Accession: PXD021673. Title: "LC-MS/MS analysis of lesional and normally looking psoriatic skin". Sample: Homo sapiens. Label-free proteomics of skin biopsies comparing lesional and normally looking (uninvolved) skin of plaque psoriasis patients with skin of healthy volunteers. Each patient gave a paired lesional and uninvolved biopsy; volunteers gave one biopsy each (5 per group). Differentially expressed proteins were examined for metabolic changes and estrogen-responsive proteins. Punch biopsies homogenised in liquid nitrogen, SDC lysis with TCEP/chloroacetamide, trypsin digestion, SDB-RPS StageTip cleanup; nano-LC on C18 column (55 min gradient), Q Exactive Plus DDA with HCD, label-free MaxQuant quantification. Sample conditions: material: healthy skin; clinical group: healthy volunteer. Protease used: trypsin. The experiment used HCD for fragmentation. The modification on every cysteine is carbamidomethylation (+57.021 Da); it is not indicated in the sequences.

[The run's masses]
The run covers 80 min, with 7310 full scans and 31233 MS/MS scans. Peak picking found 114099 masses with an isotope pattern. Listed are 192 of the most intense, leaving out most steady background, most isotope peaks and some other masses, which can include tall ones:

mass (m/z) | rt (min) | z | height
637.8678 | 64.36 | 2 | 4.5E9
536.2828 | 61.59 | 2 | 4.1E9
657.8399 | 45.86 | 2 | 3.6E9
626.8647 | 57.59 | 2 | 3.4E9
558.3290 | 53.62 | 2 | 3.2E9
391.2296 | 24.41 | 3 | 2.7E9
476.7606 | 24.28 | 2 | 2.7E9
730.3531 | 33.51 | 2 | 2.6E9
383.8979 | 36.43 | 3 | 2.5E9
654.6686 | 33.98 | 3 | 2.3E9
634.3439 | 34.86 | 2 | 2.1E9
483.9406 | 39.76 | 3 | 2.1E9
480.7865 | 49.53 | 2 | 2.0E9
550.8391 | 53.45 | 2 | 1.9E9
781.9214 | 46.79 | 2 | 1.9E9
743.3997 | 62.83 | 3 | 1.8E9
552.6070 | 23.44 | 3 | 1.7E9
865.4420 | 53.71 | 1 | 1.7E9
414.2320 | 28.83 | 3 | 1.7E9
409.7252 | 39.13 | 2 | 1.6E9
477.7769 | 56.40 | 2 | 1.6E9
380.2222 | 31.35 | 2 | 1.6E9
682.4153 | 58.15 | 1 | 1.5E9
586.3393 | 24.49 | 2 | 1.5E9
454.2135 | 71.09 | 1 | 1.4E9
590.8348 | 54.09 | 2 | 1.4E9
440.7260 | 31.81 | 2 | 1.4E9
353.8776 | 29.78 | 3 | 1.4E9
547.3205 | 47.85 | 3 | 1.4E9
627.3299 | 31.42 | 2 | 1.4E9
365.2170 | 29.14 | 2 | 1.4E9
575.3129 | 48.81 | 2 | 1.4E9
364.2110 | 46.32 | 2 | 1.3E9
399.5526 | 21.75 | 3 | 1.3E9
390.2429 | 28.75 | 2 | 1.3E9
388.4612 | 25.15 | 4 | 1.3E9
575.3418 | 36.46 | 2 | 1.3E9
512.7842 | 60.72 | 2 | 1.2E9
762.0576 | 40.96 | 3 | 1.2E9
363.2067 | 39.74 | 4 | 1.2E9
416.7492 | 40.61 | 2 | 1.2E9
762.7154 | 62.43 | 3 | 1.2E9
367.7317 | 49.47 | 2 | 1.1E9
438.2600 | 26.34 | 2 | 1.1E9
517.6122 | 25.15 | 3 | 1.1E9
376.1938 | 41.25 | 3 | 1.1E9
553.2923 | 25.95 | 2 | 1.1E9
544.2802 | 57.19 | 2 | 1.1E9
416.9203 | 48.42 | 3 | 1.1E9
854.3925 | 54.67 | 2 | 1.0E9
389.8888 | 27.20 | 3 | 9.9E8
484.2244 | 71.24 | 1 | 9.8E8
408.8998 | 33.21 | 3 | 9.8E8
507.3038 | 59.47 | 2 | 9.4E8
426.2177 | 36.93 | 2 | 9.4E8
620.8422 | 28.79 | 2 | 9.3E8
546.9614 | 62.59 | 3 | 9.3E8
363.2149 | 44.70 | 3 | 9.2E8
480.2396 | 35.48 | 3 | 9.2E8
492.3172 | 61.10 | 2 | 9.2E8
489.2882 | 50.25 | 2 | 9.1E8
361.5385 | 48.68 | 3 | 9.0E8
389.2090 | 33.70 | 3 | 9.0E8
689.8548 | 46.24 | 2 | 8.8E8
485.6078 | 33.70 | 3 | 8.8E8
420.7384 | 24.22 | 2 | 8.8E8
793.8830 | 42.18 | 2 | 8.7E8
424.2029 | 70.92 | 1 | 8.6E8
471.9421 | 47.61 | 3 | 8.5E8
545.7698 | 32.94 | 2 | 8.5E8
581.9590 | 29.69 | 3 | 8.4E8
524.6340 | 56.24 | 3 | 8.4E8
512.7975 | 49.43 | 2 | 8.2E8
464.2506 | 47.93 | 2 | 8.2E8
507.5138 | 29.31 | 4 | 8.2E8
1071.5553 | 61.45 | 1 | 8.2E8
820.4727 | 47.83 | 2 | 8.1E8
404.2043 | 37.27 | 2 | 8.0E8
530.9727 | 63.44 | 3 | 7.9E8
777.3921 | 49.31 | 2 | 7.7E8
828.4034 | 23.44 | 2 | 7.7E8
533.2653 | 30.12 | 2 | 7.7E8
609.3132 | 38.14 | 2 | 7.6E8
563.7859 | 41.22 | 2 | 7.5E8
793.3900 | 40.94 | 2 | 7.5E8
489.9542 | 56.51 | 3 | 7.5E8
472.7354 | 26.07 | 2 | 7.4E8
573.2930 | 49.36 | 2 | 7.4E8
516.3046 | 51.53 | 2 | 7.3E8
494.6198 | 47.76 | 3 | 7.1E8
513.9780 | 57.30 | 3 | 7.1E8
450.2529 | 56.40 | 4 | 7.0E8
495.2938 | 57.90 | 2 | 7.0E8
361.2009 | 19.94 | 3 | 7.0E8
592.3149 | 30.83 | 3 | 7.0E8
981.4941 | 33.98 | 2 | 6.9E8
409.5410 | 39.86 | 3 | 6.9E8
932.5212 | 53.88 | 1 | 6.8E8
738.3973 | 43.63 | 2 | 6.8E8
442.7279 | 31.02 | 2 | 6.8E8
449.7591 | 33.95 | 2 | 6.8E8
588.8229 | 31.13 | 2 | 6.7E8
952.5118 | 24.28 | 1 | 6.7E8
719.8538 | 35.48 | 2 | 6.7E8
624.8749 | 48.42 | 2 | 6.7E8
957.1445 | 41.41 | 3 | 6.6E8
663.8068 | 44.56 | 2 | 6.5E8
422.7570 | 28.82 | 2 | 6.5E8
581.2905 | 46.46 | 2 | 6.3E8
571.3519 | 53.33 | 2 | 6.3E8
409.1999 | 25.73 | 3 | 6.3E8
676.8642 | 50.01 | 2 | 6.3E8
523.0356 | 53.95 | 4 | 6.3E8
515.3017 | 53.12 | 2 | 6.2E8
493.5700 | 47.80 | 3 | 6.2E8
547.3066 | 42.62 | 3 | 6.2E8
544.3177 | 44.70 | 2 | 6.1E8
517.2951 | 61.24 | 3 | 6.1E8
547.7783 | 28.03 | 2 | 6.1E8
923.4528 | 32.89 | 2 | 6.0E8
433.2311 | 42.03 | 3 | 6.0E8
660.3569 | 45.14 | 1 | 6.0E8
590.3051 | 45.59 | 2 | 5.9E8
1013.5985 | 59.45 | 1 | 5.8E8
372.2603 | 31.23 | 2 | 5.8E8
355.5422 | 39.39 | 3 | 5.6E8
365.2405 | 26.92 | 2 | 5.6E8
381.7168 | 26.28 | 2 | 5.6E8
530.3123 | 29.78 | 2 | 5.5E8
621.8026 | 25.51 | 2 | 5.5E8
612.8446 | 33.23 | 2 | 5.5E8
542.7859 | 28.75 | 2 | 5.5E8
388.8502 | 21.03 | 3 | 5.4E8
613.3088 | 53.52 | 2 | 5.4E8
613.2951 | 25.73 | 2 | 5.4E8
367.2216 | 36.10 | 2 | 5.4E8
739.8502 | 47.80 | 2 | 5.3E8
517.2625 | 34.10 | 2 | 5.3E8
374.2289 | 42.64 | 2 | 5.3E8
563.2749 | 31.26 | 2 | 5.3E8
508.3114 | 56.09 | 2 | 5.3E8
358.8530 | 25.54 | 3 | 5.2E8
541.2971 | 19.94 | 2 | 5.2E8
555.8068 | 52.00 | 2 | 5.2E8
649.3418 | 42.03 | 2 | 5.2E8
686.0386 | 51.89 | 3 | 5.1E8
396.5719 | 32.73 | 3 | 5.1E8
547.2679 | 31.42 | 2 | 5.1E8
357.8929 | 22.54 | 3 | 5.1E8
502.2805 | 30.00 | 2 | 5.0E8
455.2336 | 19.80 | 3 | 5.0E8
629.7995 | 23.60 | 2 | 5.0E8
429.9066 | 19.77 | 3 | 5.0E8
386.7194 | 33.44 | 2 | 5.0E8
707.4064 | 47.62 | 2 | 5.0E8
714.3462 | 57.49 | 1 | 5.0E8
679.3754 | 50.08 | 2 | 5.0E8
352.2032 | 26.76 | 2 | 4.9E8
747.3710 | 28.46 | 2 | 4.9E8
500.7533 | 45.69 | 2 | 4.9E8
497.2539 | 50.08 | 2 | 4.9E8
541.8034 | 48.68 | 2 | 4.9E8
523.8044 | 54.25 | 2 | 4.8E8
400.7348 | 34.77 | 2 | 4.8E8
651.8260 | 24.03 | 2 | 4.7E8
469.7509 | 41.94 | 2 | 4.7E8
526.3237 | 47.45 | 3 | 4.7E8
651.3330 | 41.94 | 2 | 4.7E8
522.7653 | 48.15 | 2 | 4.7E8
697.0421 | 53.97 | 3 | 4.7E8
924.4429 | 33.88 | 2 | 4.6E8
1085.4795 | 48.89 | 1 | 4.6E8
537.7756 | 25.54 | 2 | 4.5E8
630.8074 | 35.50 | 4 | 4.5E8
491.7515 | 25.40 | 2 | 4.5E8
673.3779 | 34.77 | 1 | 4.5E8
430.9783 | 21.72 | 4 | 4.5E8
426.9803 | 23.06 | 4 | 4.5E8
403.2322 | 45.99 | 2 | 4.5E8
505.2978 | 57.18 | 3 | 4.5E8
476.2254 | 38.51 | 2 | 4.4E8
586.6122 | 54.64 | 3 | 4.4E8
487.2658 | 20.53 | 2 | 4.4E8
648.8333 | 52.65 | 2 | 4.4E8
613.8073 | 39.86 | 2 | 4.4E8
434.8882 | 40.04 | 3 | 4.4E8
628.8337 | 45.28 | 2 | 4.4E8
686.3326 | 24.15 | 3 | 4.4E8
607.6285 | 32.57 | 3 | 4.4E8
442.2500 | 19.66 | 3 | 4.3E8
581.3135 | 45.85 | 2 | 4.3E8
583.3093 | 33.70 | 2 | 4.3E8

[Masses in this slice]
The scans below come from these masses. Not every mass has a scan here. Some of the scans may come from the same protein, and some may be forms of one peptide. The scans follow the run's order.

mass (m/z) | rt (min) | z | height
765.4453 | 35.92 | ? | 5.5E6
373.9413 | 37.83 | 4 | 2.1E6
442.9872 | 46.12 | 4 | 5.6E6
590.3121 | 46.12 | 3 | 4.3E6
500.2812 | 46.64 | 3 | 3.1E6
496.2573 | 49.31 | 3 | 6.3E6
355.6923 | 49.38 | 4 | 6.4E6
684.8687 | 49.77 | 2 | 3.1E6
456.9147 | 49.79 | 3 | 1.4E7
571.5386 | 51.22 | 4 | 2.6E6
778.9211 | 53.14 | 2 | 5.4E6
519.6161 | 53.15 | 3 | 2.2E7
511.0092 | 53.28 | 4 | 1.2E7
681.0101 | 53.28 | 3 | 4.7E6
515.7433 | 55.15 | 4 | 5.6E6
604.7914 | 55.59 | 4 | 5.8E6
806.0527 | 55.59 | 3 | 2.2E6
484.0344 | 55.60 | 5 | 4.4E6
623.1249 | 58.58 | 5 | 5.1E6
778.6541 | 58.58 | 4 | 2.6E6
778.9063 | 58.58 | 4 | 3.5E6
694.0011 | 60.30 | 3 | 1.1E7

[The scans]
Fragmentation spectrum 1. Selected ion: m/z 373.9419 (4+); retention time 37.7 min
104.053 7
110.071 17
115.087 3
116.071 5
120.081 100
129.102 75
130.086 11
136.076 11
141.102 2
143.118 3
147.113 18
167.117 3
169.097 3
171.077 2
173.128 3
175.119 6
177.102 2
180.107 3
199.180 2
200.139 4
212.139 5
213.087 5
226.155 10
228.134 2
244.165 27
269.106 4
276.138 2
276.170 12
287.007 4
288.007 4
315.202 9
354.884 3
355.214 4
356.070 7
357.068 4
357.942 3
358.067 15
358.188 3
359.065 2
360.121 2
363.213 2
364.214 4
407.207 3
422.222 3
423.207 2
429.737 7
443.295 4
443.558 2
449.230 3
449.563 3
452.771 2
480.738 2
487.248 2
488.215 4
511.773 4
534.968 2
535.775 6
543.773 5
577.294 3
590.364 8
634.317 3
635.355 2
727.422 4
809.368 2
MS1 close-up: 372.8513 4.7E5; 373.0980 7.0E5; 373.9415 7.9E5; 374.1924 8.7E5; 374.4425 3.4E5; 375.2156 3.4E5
Rank 1: FKM(ox)PDMHFKAPK
How sure: 98%
Ion assignments: {"imm. F": 120.081, "y1-H2O": 129.102, "y2": 244.165, "y1": 147.113, "imm. H": 110.071, "b2": 276.170, "y1-NH3": 130.086, "y2-H2O": 226.155, "y3": 315.202, "y5": 590.364, "y7²⁺": 429.737, "imm. M": 104.053, "y9²⁺": 535.775, "int PD": 213.087, "int KA": 200.139, "y6²⁺": 364.214, "y4": 443.295, "int MH": 269.106, "y6": 727.422, "int KM(ox)PD": 488.215, "y11³⁺ iso1": 449.563, "y11³⁺": 449.230, "int AP": 169.097, "precursor-CH4SO⁴⁺": 357.942, "int AP-CO": 141.102, "y8²⁺": 487.248, "int M(ox)PD": 360.121, "int KM(ox)": 276.138, "b3": 423.207}

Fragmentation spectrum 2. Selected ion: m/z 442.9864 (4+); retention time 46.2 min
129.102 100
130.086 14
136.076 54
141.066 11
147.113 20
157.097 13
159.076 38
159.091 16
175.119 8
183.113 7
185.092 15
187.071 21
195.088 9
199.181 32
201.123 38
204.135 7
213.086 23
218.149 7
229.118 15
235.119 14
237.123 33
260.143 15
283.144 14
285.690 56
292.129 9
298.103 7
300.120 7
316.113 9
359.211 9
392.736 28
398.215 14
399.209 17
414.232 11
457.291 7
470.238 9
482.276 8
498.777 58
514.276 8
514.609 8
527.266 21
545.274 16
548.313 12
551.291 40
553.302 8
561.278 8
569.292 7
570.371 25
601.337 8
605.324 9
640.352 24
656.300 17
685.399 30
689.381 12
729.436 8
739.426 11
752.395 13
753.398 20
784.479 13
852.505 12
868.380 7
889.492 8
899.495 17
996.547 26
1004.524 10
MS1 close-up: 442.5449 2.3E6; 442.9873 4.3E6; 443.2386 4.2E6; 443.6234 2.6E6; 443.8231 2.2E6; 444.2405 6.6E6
Rank 1: VEGEMKVPDVDIRGPK
How sure: 99%
Ion assignments: {"y1-H2O": 129.102, "y9²⁺": 498.777, "y5²⁺": 285.690, "a2": 201.123, "y6": 685.399, "y7²⁺": 392.736, "y9": 996.547, "y5": 570.371, "y1": 147.113, "y8": 899.495, "b2": 229.118, "y1-NH3": 130.086, "y10²⁺": 548.313, "int MKV": 359.211, "int EGE": 316.113, "y14³⁺ iso1": 514.609, "y14³⁺": 514.276, "int EGE-H2O": 298.103, "y4": 457.291}
Likely also present: SPYQLVLQHSR [z=3] - y1 175.119, b2 185.092, y3 399.209, y4 527.266, y5 640.352, y6 739.426, y7 852.505

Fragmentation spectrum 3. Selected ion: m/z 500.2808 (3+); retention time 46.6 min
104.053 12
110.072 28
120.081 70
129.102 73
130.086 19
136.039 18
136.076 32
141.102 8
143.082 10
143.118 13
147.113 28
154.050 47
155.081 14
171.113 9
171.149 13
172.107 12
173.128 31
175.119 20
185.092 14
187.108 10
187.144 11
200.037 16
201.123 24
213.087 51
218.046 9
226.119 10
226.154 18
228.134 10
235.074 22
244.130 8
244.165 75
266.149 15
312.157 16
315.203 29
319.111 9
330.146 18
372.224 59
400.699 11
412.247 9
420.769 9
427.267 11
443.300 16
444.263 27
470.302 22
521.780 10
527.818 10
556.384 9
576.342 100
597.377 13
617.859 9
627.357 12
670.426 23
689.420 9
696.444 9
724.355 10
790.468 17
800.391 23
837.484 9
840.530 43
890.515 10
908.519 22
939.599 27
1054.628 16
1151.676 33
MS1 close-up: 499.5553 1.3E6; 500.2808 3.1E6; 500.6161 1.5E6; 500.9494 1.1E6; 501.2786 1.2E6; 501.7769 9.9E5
Rank 1: ISM(ox)PDVGLNLKAPK
How sure: 99%
Ion assignments: {"y11²⁺": 576.342, "y2": 244.165, "y1-H2O": 129.102, "y8": 840.530, "y11": 1151.676, "a2": 173.128, "y3": 315.203, "y1": 147.113, "y9": 939.599, "b2": 201.123, "y6": 670.426, "y9²⁺": 470.302, "y1-NH3": 130.086, "b3-H2O": 330.146, "y2-H2O": 226.154, "int PDV": 312.157, "y10": 1054.628, "y4": 443.300, "imm. M": 104.053, "int NLKA": 427.267, "y10²⁺": 527.818, "y5": 556.384, "y8²⁺": 420.769}

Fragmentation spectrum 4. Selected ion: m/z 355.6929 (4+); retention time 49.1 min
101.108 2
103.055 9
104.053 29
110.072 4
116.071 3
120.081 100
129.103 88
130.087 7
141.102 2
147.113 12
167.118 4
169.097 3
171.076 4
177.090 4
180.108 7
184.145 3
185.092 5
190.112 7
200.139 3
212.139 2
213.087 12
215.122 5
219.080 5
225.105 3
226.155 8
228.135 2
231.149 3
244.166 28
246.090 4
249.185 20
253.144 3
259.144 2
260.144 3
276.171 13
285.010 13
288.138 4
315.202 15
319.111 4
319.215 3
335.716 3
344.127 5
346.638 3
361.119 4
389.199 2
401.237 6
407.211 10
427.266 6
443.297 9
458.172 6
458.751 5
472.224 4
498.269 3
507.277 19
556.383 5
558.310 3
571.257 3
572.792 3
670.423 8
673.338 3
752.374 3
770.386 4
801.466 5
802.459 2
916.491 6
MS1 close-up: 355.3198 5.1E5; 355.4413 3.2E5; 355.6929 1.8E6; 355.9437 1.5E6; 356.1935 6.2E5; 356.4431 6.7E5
Rank 1: FKMPDMNIKAPK
How sure: 99%
Ion assignments: {"imm. F": 120.081, "y1-H2O": 129.103, "imm. M": 104.053, "y2": 244.166, "y9²⁺": 507.277, "y3": 315.202, "b2": 276.171, "int PD": 213.087, "y1": 147.113, "b3": 407.211, "y4": 443.297, "y2-H2O": 226.155, "y6": 670.423, "y1-NH3": 130.087, "y7²⁺": 401.237, "y8": 916.491, "int NIKA": 427.266, "int PDMN": 458.172, "y5": 556.383, "int MPD": 344.127, "y7": 801.466, "int PD-CO": 185.092, "y8²⁺": 458.751, "int MN": 246.090, "int DMN": 361.119, "int KMPD": 472.224, "int PDMNI": 571.257, "y9-H2O²⁺": 498.269, "int KM": 260.144, "int AP": 169.097, "int KA": 200.139, "y10²⁺": 572.792, "y6²⁺": 335.716, "int AP-CO": 141.102, "b2-NH3": 259.144, "int NI": 228.135, "imm. K": 101.108, "b3-H2O": 389.199}

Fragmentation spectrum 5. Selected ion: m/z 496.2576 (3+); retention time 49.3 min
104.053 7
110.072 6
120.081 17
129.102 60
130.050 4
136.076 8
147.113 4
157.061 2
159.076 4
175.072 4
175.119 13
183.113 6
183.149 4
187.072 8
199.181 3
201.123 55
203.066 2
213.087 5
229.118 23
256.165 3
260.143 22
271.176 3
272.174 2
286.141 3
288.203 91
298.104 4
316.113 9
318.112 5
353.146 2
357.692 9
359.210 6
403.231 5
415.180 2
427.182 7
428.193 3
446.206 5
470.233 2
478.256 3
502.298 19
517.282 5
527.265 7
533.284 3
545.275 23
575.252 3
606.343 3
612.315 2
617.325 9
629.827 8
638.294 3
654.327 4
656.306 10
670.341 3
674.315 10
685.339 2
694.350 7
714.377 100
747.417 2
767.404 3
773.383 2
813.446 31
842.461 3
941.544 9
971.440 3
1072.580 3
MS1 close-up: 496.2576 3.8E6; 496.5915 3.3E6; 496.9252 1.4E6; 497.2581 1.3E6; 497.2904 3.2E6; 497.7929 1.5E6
Relative to scan 2, the neutral mass is about 282.17 Da lighter. Shared peaks include scan 2's b2. Moved by the same mass, divided by the ion's charge: scan 2's y5 to 288.203 (y2 here), y6 to 403.231 (y3 here), y8 to 617.325 (y5 here), y9 to 714.377 (y6 here), y9²⁺ to 357.692 (y6²⁺ here).
Rank 1: VEGEMKVPDVDIR
How sure: 99%
Ion assignments: {"y6": 714.377, "y2": 288.203, "a2": 201.123, "y7": 813.446, "b2": 229.118, "int MK": 260.143, "y4": 502.298, "y1": 175.119, "b6-H2O": 656.306, "b6": 674.315, "y6²⁺": 357.692, "y8": 941.544, "int EGE": 316.113, "y5": 617.325, "y11²⁺": 629.827, "int EG": 187.072, "imm. M": 104.053, "int PDVD": 427.182, "y12²⁺": 694.350, "int MKV": 359.210, "int GEMK": 446.206, "y3": 403.231, "int GEM": 318.112, "int PD": 213.087, "int EGE-H2O": 298.104, "int EG-CO": 159.076, "b3": 286.141, "y2-NH3": 271.176, "y9": 1072.580, "b7": 773.383, "y12-H2O²⁺": 685.339, "b4": 415.180}

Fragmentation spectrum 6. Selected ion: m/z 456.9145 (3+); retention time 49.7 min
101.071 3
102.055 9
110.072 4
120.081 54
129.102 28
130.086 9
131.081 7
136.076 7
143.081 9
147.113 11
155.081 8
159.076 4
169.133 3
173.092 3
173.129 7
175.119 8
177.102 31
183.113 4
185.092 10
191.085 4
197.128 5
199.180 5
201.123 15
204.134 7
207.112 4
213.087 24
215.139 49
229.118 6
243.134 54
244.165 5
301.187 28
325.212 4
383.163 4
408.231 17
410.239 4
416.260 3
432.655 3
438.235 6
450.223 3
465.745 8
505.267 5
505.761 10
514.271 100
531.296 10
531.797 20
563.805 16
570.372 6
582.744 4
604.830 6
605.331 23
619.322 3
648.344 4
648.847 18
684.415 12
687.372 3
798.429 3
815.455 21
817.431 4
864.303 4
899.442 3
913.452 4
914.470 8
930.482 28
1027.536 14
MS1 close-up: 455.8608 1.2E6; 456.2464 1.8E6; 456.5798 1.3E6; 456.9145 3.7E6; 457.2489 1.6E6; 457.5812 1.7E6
Rank 1: LEVPDMNIRGPK
How sure: 99%
Ion assignments: {"y9²⁺": 514.271, "b2": 243.134, "a2": 215.139, "y3": 301.187, "y8": 930.482, "y1-H2O": 129.102, "int PD": 213.087, "y7": 815.455, "y7²⁺": 408.231, "y10²⁺": 563.805, "int EV-CO": 201.123, "y9": 1027.536, "y6": 684.415, "y1": 147.113, "int PD-CO": 185.092, "y9-NH3²⁺": 505.761, "y1-NH3": 130.086, "imm. E": 102.055, "y8²⁺": 465.745, "int GP": 155.081, "int EV": 229.118, "y5": 570.372, "y9-H2O²⁺": 505.267, "int VP": 197.128, "y2": 244.165, "y8-NH3": 913.452, "y7-NH3": 798.429, "y11-H2O²⁺": 619.322, "int VP-CO": 169.133}

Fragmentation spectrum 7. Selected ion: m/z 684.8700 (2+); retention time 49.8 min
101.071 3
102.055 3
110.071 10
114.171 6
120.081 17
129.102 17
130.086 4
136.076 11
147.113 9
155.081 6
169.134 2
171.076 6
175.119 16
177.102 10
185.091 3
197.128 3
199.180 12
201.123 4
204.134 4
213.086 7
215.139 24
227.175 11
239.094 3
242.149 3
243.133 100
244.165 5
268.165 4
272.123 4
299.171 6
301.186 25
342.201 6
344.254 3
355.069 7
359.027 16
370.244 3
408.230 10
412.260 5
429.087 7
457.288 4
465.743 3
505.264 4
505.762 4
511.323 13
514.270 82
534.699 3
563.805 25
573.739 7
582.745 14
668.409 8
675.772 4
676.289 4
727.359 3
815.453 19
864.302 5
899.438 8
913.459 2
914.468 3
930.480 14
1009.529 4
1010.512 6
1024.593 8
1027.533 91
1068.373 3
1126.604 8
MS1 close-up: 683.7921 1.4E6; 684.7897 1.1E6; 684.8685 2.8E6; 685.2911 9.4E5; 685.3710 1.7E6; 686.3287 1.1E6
The same neutral mass as scan 6, at another charge and at about the same time. The peaks in common include that scan's y3, y7, y7²⁺, y8, y8²⁺, y9, y9²⁺ and y10²⁺.
Rank 1: LEVPDMNIRGPK
How sure: 99%
Ion assignments: {"b2": 243.133, "y9": 1027.533, "y9²⁺": 514.270, "y3": 301.186, "y10²⁺": 563.805, "a2": 215.139, "y7": 815.453, "y1-H2O": 129.102, "y8": 930.480, "y7²⁺": 408.230, "y1": 147.113, "y10": 1126.604, "int PD": 213.086, "y9-NH3": 1010.512, "b3": 342.201, "int GP": 155.081, "y2": 244.165, "y1-NH3": 130.086, "y9-NH3²⁺": 505.762, "y9-H2O": 1009.529, "y4": 457.288, "y9-H2O²⁺": 505.264, "int PDMNIR": 727.359, "int VP": 197.128, "y8²⁺": 465.743, "int PD-CO": 185.091, "y8-NH3 iso1": 914.468, "imm. E": 102.055, "y8-NH3": 913.459, "int VP-CO": 169.134}

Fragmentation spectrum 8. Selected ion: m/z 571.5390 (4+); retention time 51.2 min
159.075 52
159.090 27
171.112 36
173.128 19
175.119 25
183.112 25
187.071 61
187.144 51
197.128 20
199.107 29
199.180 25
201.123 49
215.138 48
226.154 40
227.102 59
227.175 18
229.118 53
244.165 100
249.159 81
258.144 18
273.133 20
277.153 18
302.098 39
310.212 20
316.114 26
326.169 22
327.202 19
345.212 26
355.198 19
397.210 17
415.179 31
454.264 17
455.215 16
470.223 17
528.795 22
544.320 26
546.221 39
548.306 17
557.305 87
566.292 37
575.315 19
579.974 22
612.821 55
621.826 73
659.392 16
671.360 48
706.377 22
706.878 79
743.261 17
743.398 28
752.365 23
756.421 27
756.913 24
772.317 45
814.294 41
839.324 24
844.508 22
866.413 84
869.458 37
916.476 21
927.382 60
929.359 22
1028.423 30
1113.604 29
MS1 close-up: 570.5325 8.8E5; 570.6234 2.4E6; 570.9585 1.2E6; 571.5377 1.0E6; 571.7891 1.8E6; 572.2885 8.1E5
Rank 1: LDADMPEVAVEGPN(deam)GKWKTPK
How sure: 95%
Ion assignments: {"y2": 244.165, "y10²⁺": 557.305, "y13²⁺": 706.878, "y11²⁺": 621.826, "int DA": 187.071, "int PE": 227.102, "y11-H2O²⁺": 612.821, "b2": 229.118, "int DA-CO": 159.075, "a2": 201.123, "y12²⁺": 671.360, "b7": 772.317, "y2-H2O": 226.154, "int DAD": 302.098, "b5": 546.221, "y16²⁺": 869.458, "int VA": 171.112, "b4": 415.179, "y10": 1113.604, "int TP": 199.107, "imm. W": 159.090, "int KWKT": 544.320, "y3": 345.212, "int PEV": 326.169, "y16³⁺": 579.974, "y9²⁺": 528.795, "y7": 844.508, "y3-H2O": 327.202, "int PEVA": 397.210, "y5": 659.392}

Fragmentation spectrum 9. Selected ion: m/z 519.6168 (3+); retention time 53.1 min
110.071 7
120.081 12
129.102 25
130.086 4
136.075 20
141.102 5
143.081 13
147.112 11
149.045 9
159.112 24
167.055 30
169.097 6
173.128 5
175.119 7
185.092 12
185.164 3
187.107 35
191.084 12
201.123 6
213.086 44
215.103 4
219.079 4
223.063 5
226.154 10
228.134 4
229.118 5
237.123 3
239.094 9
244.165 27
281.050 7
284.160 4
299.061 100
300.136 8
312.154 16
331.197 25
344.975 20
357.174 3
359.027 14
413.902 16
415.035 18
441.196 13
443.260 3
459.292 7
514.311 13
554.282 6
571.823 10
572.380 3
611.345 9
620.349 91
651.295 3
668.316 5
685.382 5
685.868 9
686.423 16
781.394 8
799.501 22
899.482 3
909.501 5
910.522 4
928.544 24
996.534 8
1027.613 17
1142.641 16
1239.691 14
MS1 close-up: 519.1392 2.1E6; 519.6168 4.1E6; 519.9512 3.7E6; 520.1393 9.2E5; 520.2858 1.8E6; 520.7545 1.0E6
Rank 1: VSMPDVELNLKSPK
How sure: 99%
Ion assignments: {"y11²⁺": 620.349, "int PD": 213.086, "b2": 187.107, "y2": 244.165, "y1-H2O": 129.102, "y3": 331.197, "a2": 159.112, "y8": 928.544, "y7": 799.501, "y9": 1027.613, "int PDV": 312.154, "y6": 686.423, "y10": 1142.641, "y11³⁺": 413.902, "y11": 1239.691, "int PDVE": 441.196, "y9²⁺": 514.311, "int SM-CO": 191.084, "int SP": 185.092, "y1": 147.112, "y10²⁺": 571.823, "y2-H2O": 226.154, "y12²⁺": 685.868, "y11-H2O²⁺": 611.345, "b3-H2O": 300.136, "y4": 459.292, "b2-H2O": 169.097, "int VE-CO": 201.123, "int PDVEL": 554.282, "int VE": 229.118, "int DV": 215.103, "int SM": 219.079, "y1-NH3": 130.086, "int LN": 228.134, "y5": 572.380, "int NLKS": 443.260, "int ELN": 357.174}

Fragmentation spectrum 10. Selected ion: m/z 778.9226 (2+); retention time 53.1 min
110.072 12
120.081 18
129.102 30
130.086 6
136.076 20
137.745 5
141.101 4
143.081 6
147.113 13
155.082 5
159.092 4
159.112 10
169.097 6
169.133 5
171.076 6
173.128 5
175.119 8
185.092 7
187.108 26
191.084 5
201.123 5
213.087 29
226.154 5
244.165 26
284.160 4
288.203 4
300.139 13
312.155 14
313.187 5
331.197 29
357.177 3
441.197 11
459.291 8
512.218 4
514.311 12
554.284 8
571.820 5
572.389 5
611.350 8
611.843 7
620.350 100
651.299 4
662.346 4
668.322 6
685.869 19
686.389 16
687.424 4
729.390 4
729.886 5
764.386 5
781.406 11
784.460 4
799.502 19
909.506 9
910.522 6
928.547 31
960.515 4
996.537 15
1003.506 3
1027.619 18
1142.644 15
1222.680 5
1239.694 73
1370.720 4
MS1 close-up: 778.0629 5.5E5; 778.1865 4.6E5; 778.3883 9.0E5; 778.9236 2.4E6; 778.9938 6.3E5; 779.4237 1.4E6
The same neutral mass as scan 9, in a different charge state and at about the same time. Shared peaks include that scan's y8, y9, y9²⁺, y10, y10²⁺, y11, y11²⁺ and y12²⁺.
Rank 1: VSMPDVELNLKSPK
How sure: 99%
Ion assignments: {"y11²⁺": 620.350, "y11": 1239.694, "y8": 928.547, "y1-H2O": 129.102, "int PD": 213.087, "y3": 331.197, "y2": 244.165, "b2": 187.108, "y12²⁺": 685.869, "y7": 799.502, "y9": 1027.619, "y10": 1142.644, "int PDV": 312.155, "y1": 147.113, "b3-H2O": 300.139, "y9²⁺": 514.311, "int PDVE": 441.197, "a2": 159.112, "y11-H2O²⁺": 611.350, "y4": 459.291, "int PDVEL": 554.284, "int SP": 185.092, "y11-NH3²⁺": 611.843, "int PDVELN": 668.322, "y1-NH3": 130.086, "b2-H2O": 169.097, "y2-H2O": 226.154, "y3-H2O": 313.187, "y13²⁺ iso1": 729.886, "y10²⁺": 571.820, "y11-NH3": 1222.680, "y13²⁺": 729.390, "y12": 1370.720, "b5-H2O": 512.218, "int ELN": 357.177}

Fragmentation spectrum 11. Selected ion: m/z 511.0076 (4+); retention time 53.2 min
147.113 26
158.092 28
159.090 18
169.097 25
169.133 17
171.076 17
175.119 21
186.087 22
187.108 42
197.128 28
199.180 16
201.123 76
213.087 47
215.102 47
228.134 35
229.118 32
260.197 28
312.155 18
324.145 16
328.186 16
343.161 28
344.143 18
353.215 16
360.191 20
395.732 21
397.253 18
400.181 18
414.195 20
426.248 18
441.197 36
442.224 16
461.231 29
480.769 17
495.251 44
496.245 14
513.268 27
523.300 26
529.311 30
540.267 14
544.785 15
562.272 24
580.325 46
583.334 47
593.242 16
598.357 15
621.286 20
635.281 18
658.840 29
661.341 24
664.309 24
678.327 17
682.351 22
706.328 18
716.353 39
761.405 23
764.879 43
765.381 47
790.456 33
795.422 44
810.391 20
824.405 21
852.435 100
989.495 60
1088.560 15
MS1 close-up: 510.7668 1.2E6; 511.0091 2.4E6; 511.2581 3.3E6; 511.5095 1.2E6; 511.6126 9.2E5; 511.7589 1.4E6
Rank 1: VDINAPDVEVHGPDWHLK
How sure: 99%
Ion assignments: {"y7": 852.435, "y8": 989.495, "b2": 215.102, "y4": 583.334, "y13²⁺ iso1": 765.381, "y8²⁺": 495.251, "y13²⁺": 764.879, "a2": 187.108, "y12²⁺": 716.353, "int PDVE": 441.197, "y11²⁺": 658.840, "int DIN": 343.161, "y2": 260.197, "b5": 513.268, "y1": 147.113, "b8": 824.405, "int DINA": 414.195, "imm. W": 159.090, "y3": 397.253, "int DVE": 344.143, "int PDV": 312.155, "b3": 328.186, "y9": 1088.560, "y9²⁺": 544.785, "int PDVEV": 540.267}

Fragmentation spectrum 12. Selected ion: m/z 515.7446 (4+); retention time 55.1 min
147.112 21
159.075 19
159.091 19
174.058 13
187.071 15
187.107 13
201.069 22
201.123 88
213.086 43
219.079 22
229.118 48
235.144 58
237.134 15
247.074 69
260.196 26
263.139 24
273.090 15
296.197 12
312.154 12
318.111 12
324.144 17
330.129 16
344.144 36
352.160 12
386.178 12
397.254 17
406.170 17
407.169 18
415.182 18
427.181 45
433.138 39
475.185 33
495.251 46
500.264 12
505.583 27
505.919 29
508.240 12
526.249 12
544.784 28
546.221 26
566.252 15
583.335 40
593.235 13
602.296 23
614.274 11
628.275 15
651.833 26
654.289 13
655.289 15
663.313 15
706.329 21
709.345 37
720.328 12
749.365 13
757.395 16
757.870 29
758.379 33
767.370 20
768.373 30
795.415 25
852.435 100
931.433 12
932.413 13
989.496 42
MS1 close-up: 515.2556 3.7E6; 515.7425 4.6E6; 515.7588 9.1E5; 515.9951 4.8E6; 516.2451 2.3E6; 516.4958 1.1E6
Rank 1: MDIDAPDVDVHGPDWHLK
How sure: 99%
Ion assignments: {"y7": 852.435, "int DI-CO": 201.123, "b2": 247.074, "int DI": 229.118, "y8²⁺": 495.251, "int PDVD": 427.181, "int PD": 213.086, "y8": 989.496, "y4": 583.335, "y12²⁺": 709.345, "int DID": 344.144, "y13²⁺ iso1": 758.379, "b4": 475.185, "y13²⁺": 757.870, "y13³⁺ iso1": 505.919, "y9²⁺": 544.784, "y13³⁺": 505.583, "y2": 260.196, "y11²⁺": 651.833, "b5": 546.221, "y6": 795.415, "y10²⁺": 602.296, "a2": 219.079, "y1": 147.112, "int DA-CO": 159.075, "imm. W": 159.091, "int DIDA": 415.182, "int HGPD": 407.169, "int WH": 324.144, "y3": 397.254, "int DVD": 330.129, "int DA": 187.071, "int VH": 237.134, "y13-NH3²⁺": 749.365, "int PDVDV": 526.249, "int PDV": 312.154, "int DVH": 352.160}

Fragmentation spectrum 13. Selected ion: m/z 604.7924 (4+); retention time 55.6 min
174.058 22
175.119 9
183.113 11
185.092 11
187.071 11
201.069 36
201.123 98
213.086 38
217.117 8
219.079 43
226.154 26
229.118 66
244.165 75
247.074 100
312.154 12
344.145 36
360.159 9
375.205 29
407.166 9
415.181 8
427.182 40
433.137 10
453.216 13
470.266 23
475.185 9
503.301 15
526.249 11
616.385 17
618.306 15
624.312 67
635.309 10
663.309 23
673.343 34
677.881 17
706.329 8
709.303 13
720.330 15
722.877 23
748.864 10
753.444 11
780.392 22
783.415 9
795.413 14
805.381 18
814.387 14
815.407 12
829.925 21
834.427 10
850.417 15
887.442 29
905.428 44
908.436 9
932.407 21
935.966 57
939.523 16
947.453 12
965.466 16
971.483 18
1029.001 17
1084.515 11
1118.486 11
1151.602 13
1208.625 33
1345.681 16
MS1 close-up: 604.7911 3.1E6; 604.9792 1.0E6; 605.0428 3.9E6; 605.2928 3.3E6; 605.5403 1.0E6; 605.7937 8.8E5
Compared with scan 12, the neutral mass is about 356.19 Da heavier. The peaks in common include that scan's b2 and b4. Shifted by that mass: that scan's y1 to 503.301 (y4 here), y2 to 616.385 (y5 here), y3 to 753.444 (y6 here), y4 to 939.523 (y7 here), y6 to 1151.602 (y9 here).
Rank 1: MDIDAPDVDVHGPDWHLKMPK
How sure: 99%
Ion assignments: {"b2": 247.074, "int DI-CO": 201.123, "y2": 244.165, "y16³⁺": 624.312, "int DI": 229.118, "y16²⁺": 935.966, "a2": 219.079, "int PDVD": 427.182, "int PD": 213.086, "int DID": 344.145, "y11²⁺": 673.343, "y10": 1208.625, "y15²⁺": 887.442, "y3": 375.205, "y2-H2O": 226.154, "y12²⁺": 722.877, "y7²⁺": 470.266, "int PDVDVH": 663.309, "y13²⁺": 780.392, "y14²⁺": 829.925, "y17²⁺": 971.483, "y5": 616.385, "y18²⁺": 1029.001, "y11": 1345.681, "y7": 939.523, "y4": 503.301, "y9": 1151.602, "int PDV": 312.154, "y6": 753.444, "int PDVDV": 526.249, "int PD-CO": 185.092, "int DA": 187.071, "int HGPD": 407.166, "b3": 360.159, "b4": 475.185, "int DIDA": 415.181}

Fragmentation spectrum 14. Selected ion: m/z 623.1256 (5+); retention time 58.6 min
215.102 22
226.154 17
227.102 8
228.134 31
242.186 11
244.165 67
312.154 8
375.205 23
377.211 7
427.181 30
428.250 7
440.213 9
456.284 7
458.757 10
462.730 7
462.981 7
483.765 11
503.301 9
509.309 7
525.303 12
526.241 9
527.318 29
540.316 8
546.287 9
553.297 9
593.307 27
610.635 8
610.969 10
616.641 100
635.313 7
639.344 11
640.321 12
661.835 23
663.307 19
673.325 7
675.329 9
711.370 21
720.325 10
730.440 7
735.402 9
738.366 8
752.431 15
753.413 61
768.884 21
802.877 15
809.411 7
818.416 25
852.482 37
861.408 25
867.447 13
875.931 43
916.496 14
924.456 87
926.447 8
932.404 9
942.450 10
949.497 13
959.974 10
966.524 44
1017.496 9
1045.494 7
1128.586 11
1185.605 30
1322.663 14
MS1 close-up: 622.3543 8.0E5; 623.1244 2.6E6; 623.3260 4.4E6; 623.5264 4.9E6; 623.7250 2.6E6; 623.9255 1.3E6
Rank 1: VDIKAPEVNLNAPDVDVHGPDWNLKMPK
How sure: 99%
Ion assignments: {"y16³⁺": 616.641, "y16²⁺": 924.456, "y2": 244.165, "b7": 753.413, "b9": 966.524, "y15²⁺": 875.931, "b8": 852.482, "int NL": 228.134, "y10": 1185.605, "int PDVD": 427.181, "b5": 527.318, "y10²⁺": 593.307, "y14²⁺": 818.416, "y11²⁺": 661.835, "y3": 375.205, "b2": 215.102, "y12²⁺": 711.370, "y13²⁺": 768.884, "int PDVDVH": 663.307, "y2-H2O": 226.154, "y11": 1322.663, "b9-NH3": 949.497, "y17³⁺": 640.321, "b9²⁺": 483.765, "y9": 1128.586, "int IK": 242.186, "y7²⁺": 458.757, "y17²⁺": 959.974, "y4": 503.301, "b7-H2O": 735.402, "int PEVN": 440.213, "int PEVNL": 553.297, "int PE": 227.102, "int PDV": 312.154, "y14-H2O²⁺": 809.411, "b4": 456.284, "b7²⁺": 377.211, "b5-H2O": 509.309, "int DIKA": 428.250}
Likely also present: EAAIWELEER [z=2] - y4 546.287, y5 675.329, y6 861.408, b8 942.450

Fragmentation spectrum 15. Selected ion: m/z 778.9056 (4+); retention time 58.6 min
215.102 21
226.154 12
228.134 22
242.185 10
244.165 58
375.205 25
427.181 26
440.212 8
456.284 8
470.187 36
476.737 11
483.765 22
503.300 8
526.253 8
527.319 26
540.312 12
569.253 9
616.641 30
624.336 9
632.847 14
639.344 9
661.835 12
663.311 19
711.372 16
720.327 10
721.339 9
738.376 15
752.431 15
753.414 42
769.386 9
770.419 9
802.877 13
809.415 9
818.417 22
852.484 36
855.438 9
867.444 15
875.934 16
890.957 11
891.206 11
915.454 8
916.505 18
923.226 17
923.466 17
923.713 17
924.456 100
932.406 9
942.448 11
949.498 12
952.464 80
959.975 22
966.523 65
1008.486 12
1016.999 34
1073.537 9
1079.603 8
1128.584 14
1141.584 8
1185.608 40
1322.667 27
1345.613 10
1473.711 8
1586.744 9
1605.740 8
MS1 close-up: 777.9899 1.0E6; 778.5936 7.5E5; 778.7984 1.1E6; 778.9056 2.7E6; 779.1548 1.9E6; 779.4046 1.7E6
Rank 1: VDIKAPEVNLNAPDVDVHGPDWNLKMPK selected as M+1
How sure: 99%
Ion assignments: {"y16²⁺": 924.456, "b9": 966.523, "y2": 244.165, "b7": 753.414, "y10": 1185.608, "b8": 852.484, "y18²⁺": 1016.999, "y16³⁺": 616.641, "y11": 1322.667, "int PDVD": 427.181, "b5": 527.319, "y3": 375.205, "y17²⁺": 959.975, "int NL": 228.134, "y14²⁺": 818.417, "b9²⁺": 483.765, "b2": 215.102, "int PDVDVH": 663.311, "y7": 916.505, "y15²⁺": 875.934, "y12²⁺": 711.372, "y9": 1128.584, "b12²⁺": 632.847, "y11²⁺": 661.835, "b10²⁺": 540.312, "y2-H2O": 226.154, "b9-NH3": 949.498, "y18-NH3²⁺": 1008.486, "int IK": 242.185, "b12-NH3²⁺": 624.336, "y14-H2O²⁺": 809.415, "y19²⁺": 1073.537, "b4": 456.284, "y16-H2O²⁺": 915.454, "b10": 1079.603, "int PEVN": 440.212, "int PDVDV": 526.253, "y4": 503.300}

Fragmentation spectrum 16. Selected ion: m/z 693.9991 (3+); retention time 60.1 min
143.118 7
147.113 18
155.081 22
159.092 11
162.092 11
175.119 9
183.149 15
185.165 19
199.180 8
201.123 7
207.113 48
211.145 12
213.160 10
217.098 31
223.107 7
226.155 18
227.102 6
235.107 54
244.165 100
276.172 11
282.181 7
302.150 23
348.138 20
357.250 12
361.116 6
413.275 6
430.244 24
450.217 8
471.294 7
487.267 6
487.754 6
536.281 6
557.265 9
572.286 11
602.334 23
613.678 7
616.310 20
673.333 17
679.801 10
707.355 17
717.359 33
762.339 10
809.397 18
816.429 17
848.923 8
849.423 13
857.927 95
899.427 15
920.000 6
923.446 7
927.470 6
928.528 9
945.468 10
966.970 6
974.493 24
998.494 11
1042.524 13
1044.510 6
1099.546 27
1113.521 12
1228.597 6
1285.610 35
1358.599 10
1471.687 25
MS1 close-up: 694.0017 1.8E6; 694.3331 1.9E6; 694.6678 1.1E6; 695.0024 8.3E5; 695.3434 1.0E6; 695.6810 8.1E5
Rank 1: FSMPGFKGEGPEVDMNLPK
How sure: 99%
Ion assignments: {"y2": 244.165, "y16²⁺": 857.927, "b2": 235.107, "a2": 207.113, "y12": 1285.610, "y6": 717.359, "b2-H2O": 217.098, "y10": 1099.546, "int PGFK": 430.244, "int PGF": 302.150, "y5": 602.334, "int PG": 155.081, "b3-H2O": 348.138, "int PGFKGE": 616.310, "y15²⁺": 809.397, "y2-H2O": 226.155, "y1": 147.113, "y13²⁺": 707.355, "y7": 816.429, "int LP-CO": 183.149, "y16-H2O²⁺ iso1": 849.423, "y9": 1042.524, "int LP": 211.145, "y3": 357.250, "int FK": 276.172, "y16³⁺": 572.286, "y8": 945.468, "y16-H2O²⁺": 848.923, "y17²⁺": 923.446, "y4": 471.294, "int DMN": 361.116, "int PE": 227.102, "int PGFKG": 487.267, "y18²⁺": 966.970, "y11": 1228.597}

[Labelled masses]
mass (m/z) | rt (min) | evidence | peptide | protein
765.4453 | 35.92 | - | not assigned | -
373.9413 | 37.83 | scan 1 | FKM(ox)PDMHFKAPK | AHNAK
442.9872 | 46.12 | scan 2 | VEGEMKVPDVDIRGPK | AHNAK
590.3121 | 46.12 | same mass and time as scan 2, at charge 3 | VEGEMKVPDVDIRGPK | AHNAK
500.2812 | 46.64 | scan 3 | ISM(ox)PDVGLNLKAPK | AHNAK
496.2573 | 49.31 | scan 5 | VEGEMKVPDVDIR | AHNAK
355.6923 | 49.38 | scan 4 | FKMPDMNIKAPK | AHNAK
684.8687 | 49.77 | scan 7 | LEVPDMNIRGPK | AHNAK
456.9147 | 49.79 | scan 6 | LEVPDMNIRGPK | AHNAK
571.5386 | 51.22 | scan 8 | LDADMPEVAVEGPN(deam)GKWKTPK | AHNAK
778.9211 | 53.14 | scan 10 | VSMPDVELNLKSPK | AHNAK
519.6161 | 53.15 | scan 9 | VSMPDVELNLKSPK | AHNAK
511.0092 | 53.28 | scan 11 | VDINAPDVEVHGPDWHLK | AHNAK
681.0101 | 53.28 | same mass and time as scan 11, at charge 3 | VDINAPDVEVHGPDWHLK | AHNAK
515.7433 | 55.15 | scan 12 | MDIDAPDVDVHGPDWHLK | AHNAK
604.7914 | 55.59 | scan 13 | MDIDAPDVDVHGPDWHLKMPK | AHNAK
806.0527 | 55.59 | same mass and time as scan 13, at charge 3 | MDIDAPDVDVHGPDWHLKMPK | AHNAK
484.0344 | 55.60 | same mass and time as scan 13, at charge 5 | MDIDAPDVDVHGPDWHLKMPK | AHNAK
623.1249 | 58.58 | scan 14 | VDIKAPEVNLNAPDVDVHGPDWNLKMPK | AHNAK
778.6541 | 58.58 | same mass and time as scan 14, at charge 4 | VDIKAPEVNLNAPDVDVHGPDWNLKMPK | AHNAK
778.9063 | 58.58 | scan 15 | VDIKAPEVNLNAPDVDVHGPDWNLKMPK selected as M+1 | AHNAK
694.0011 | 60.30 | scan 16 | FSMPGFKGEGPEVDMNLPK | AHNAK

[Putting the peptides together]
- Scans 1, 2, 3, 4, 5, 6, 7, 8, 9, 10, 11, 12, 13, 14, 15 and 16: 13 peptides of Neuroblast differentiation-associated protein AHNAK (AHNAK, Q09666). These scans cover residues 1492-1509, 1518-1536, 1579-1592, 1910-1921, 2030-2050, 2209-2224, 2353-2373, 2482-2493, 3415-3428, 3449-3476 and 3531-3542 of its 5890 residues.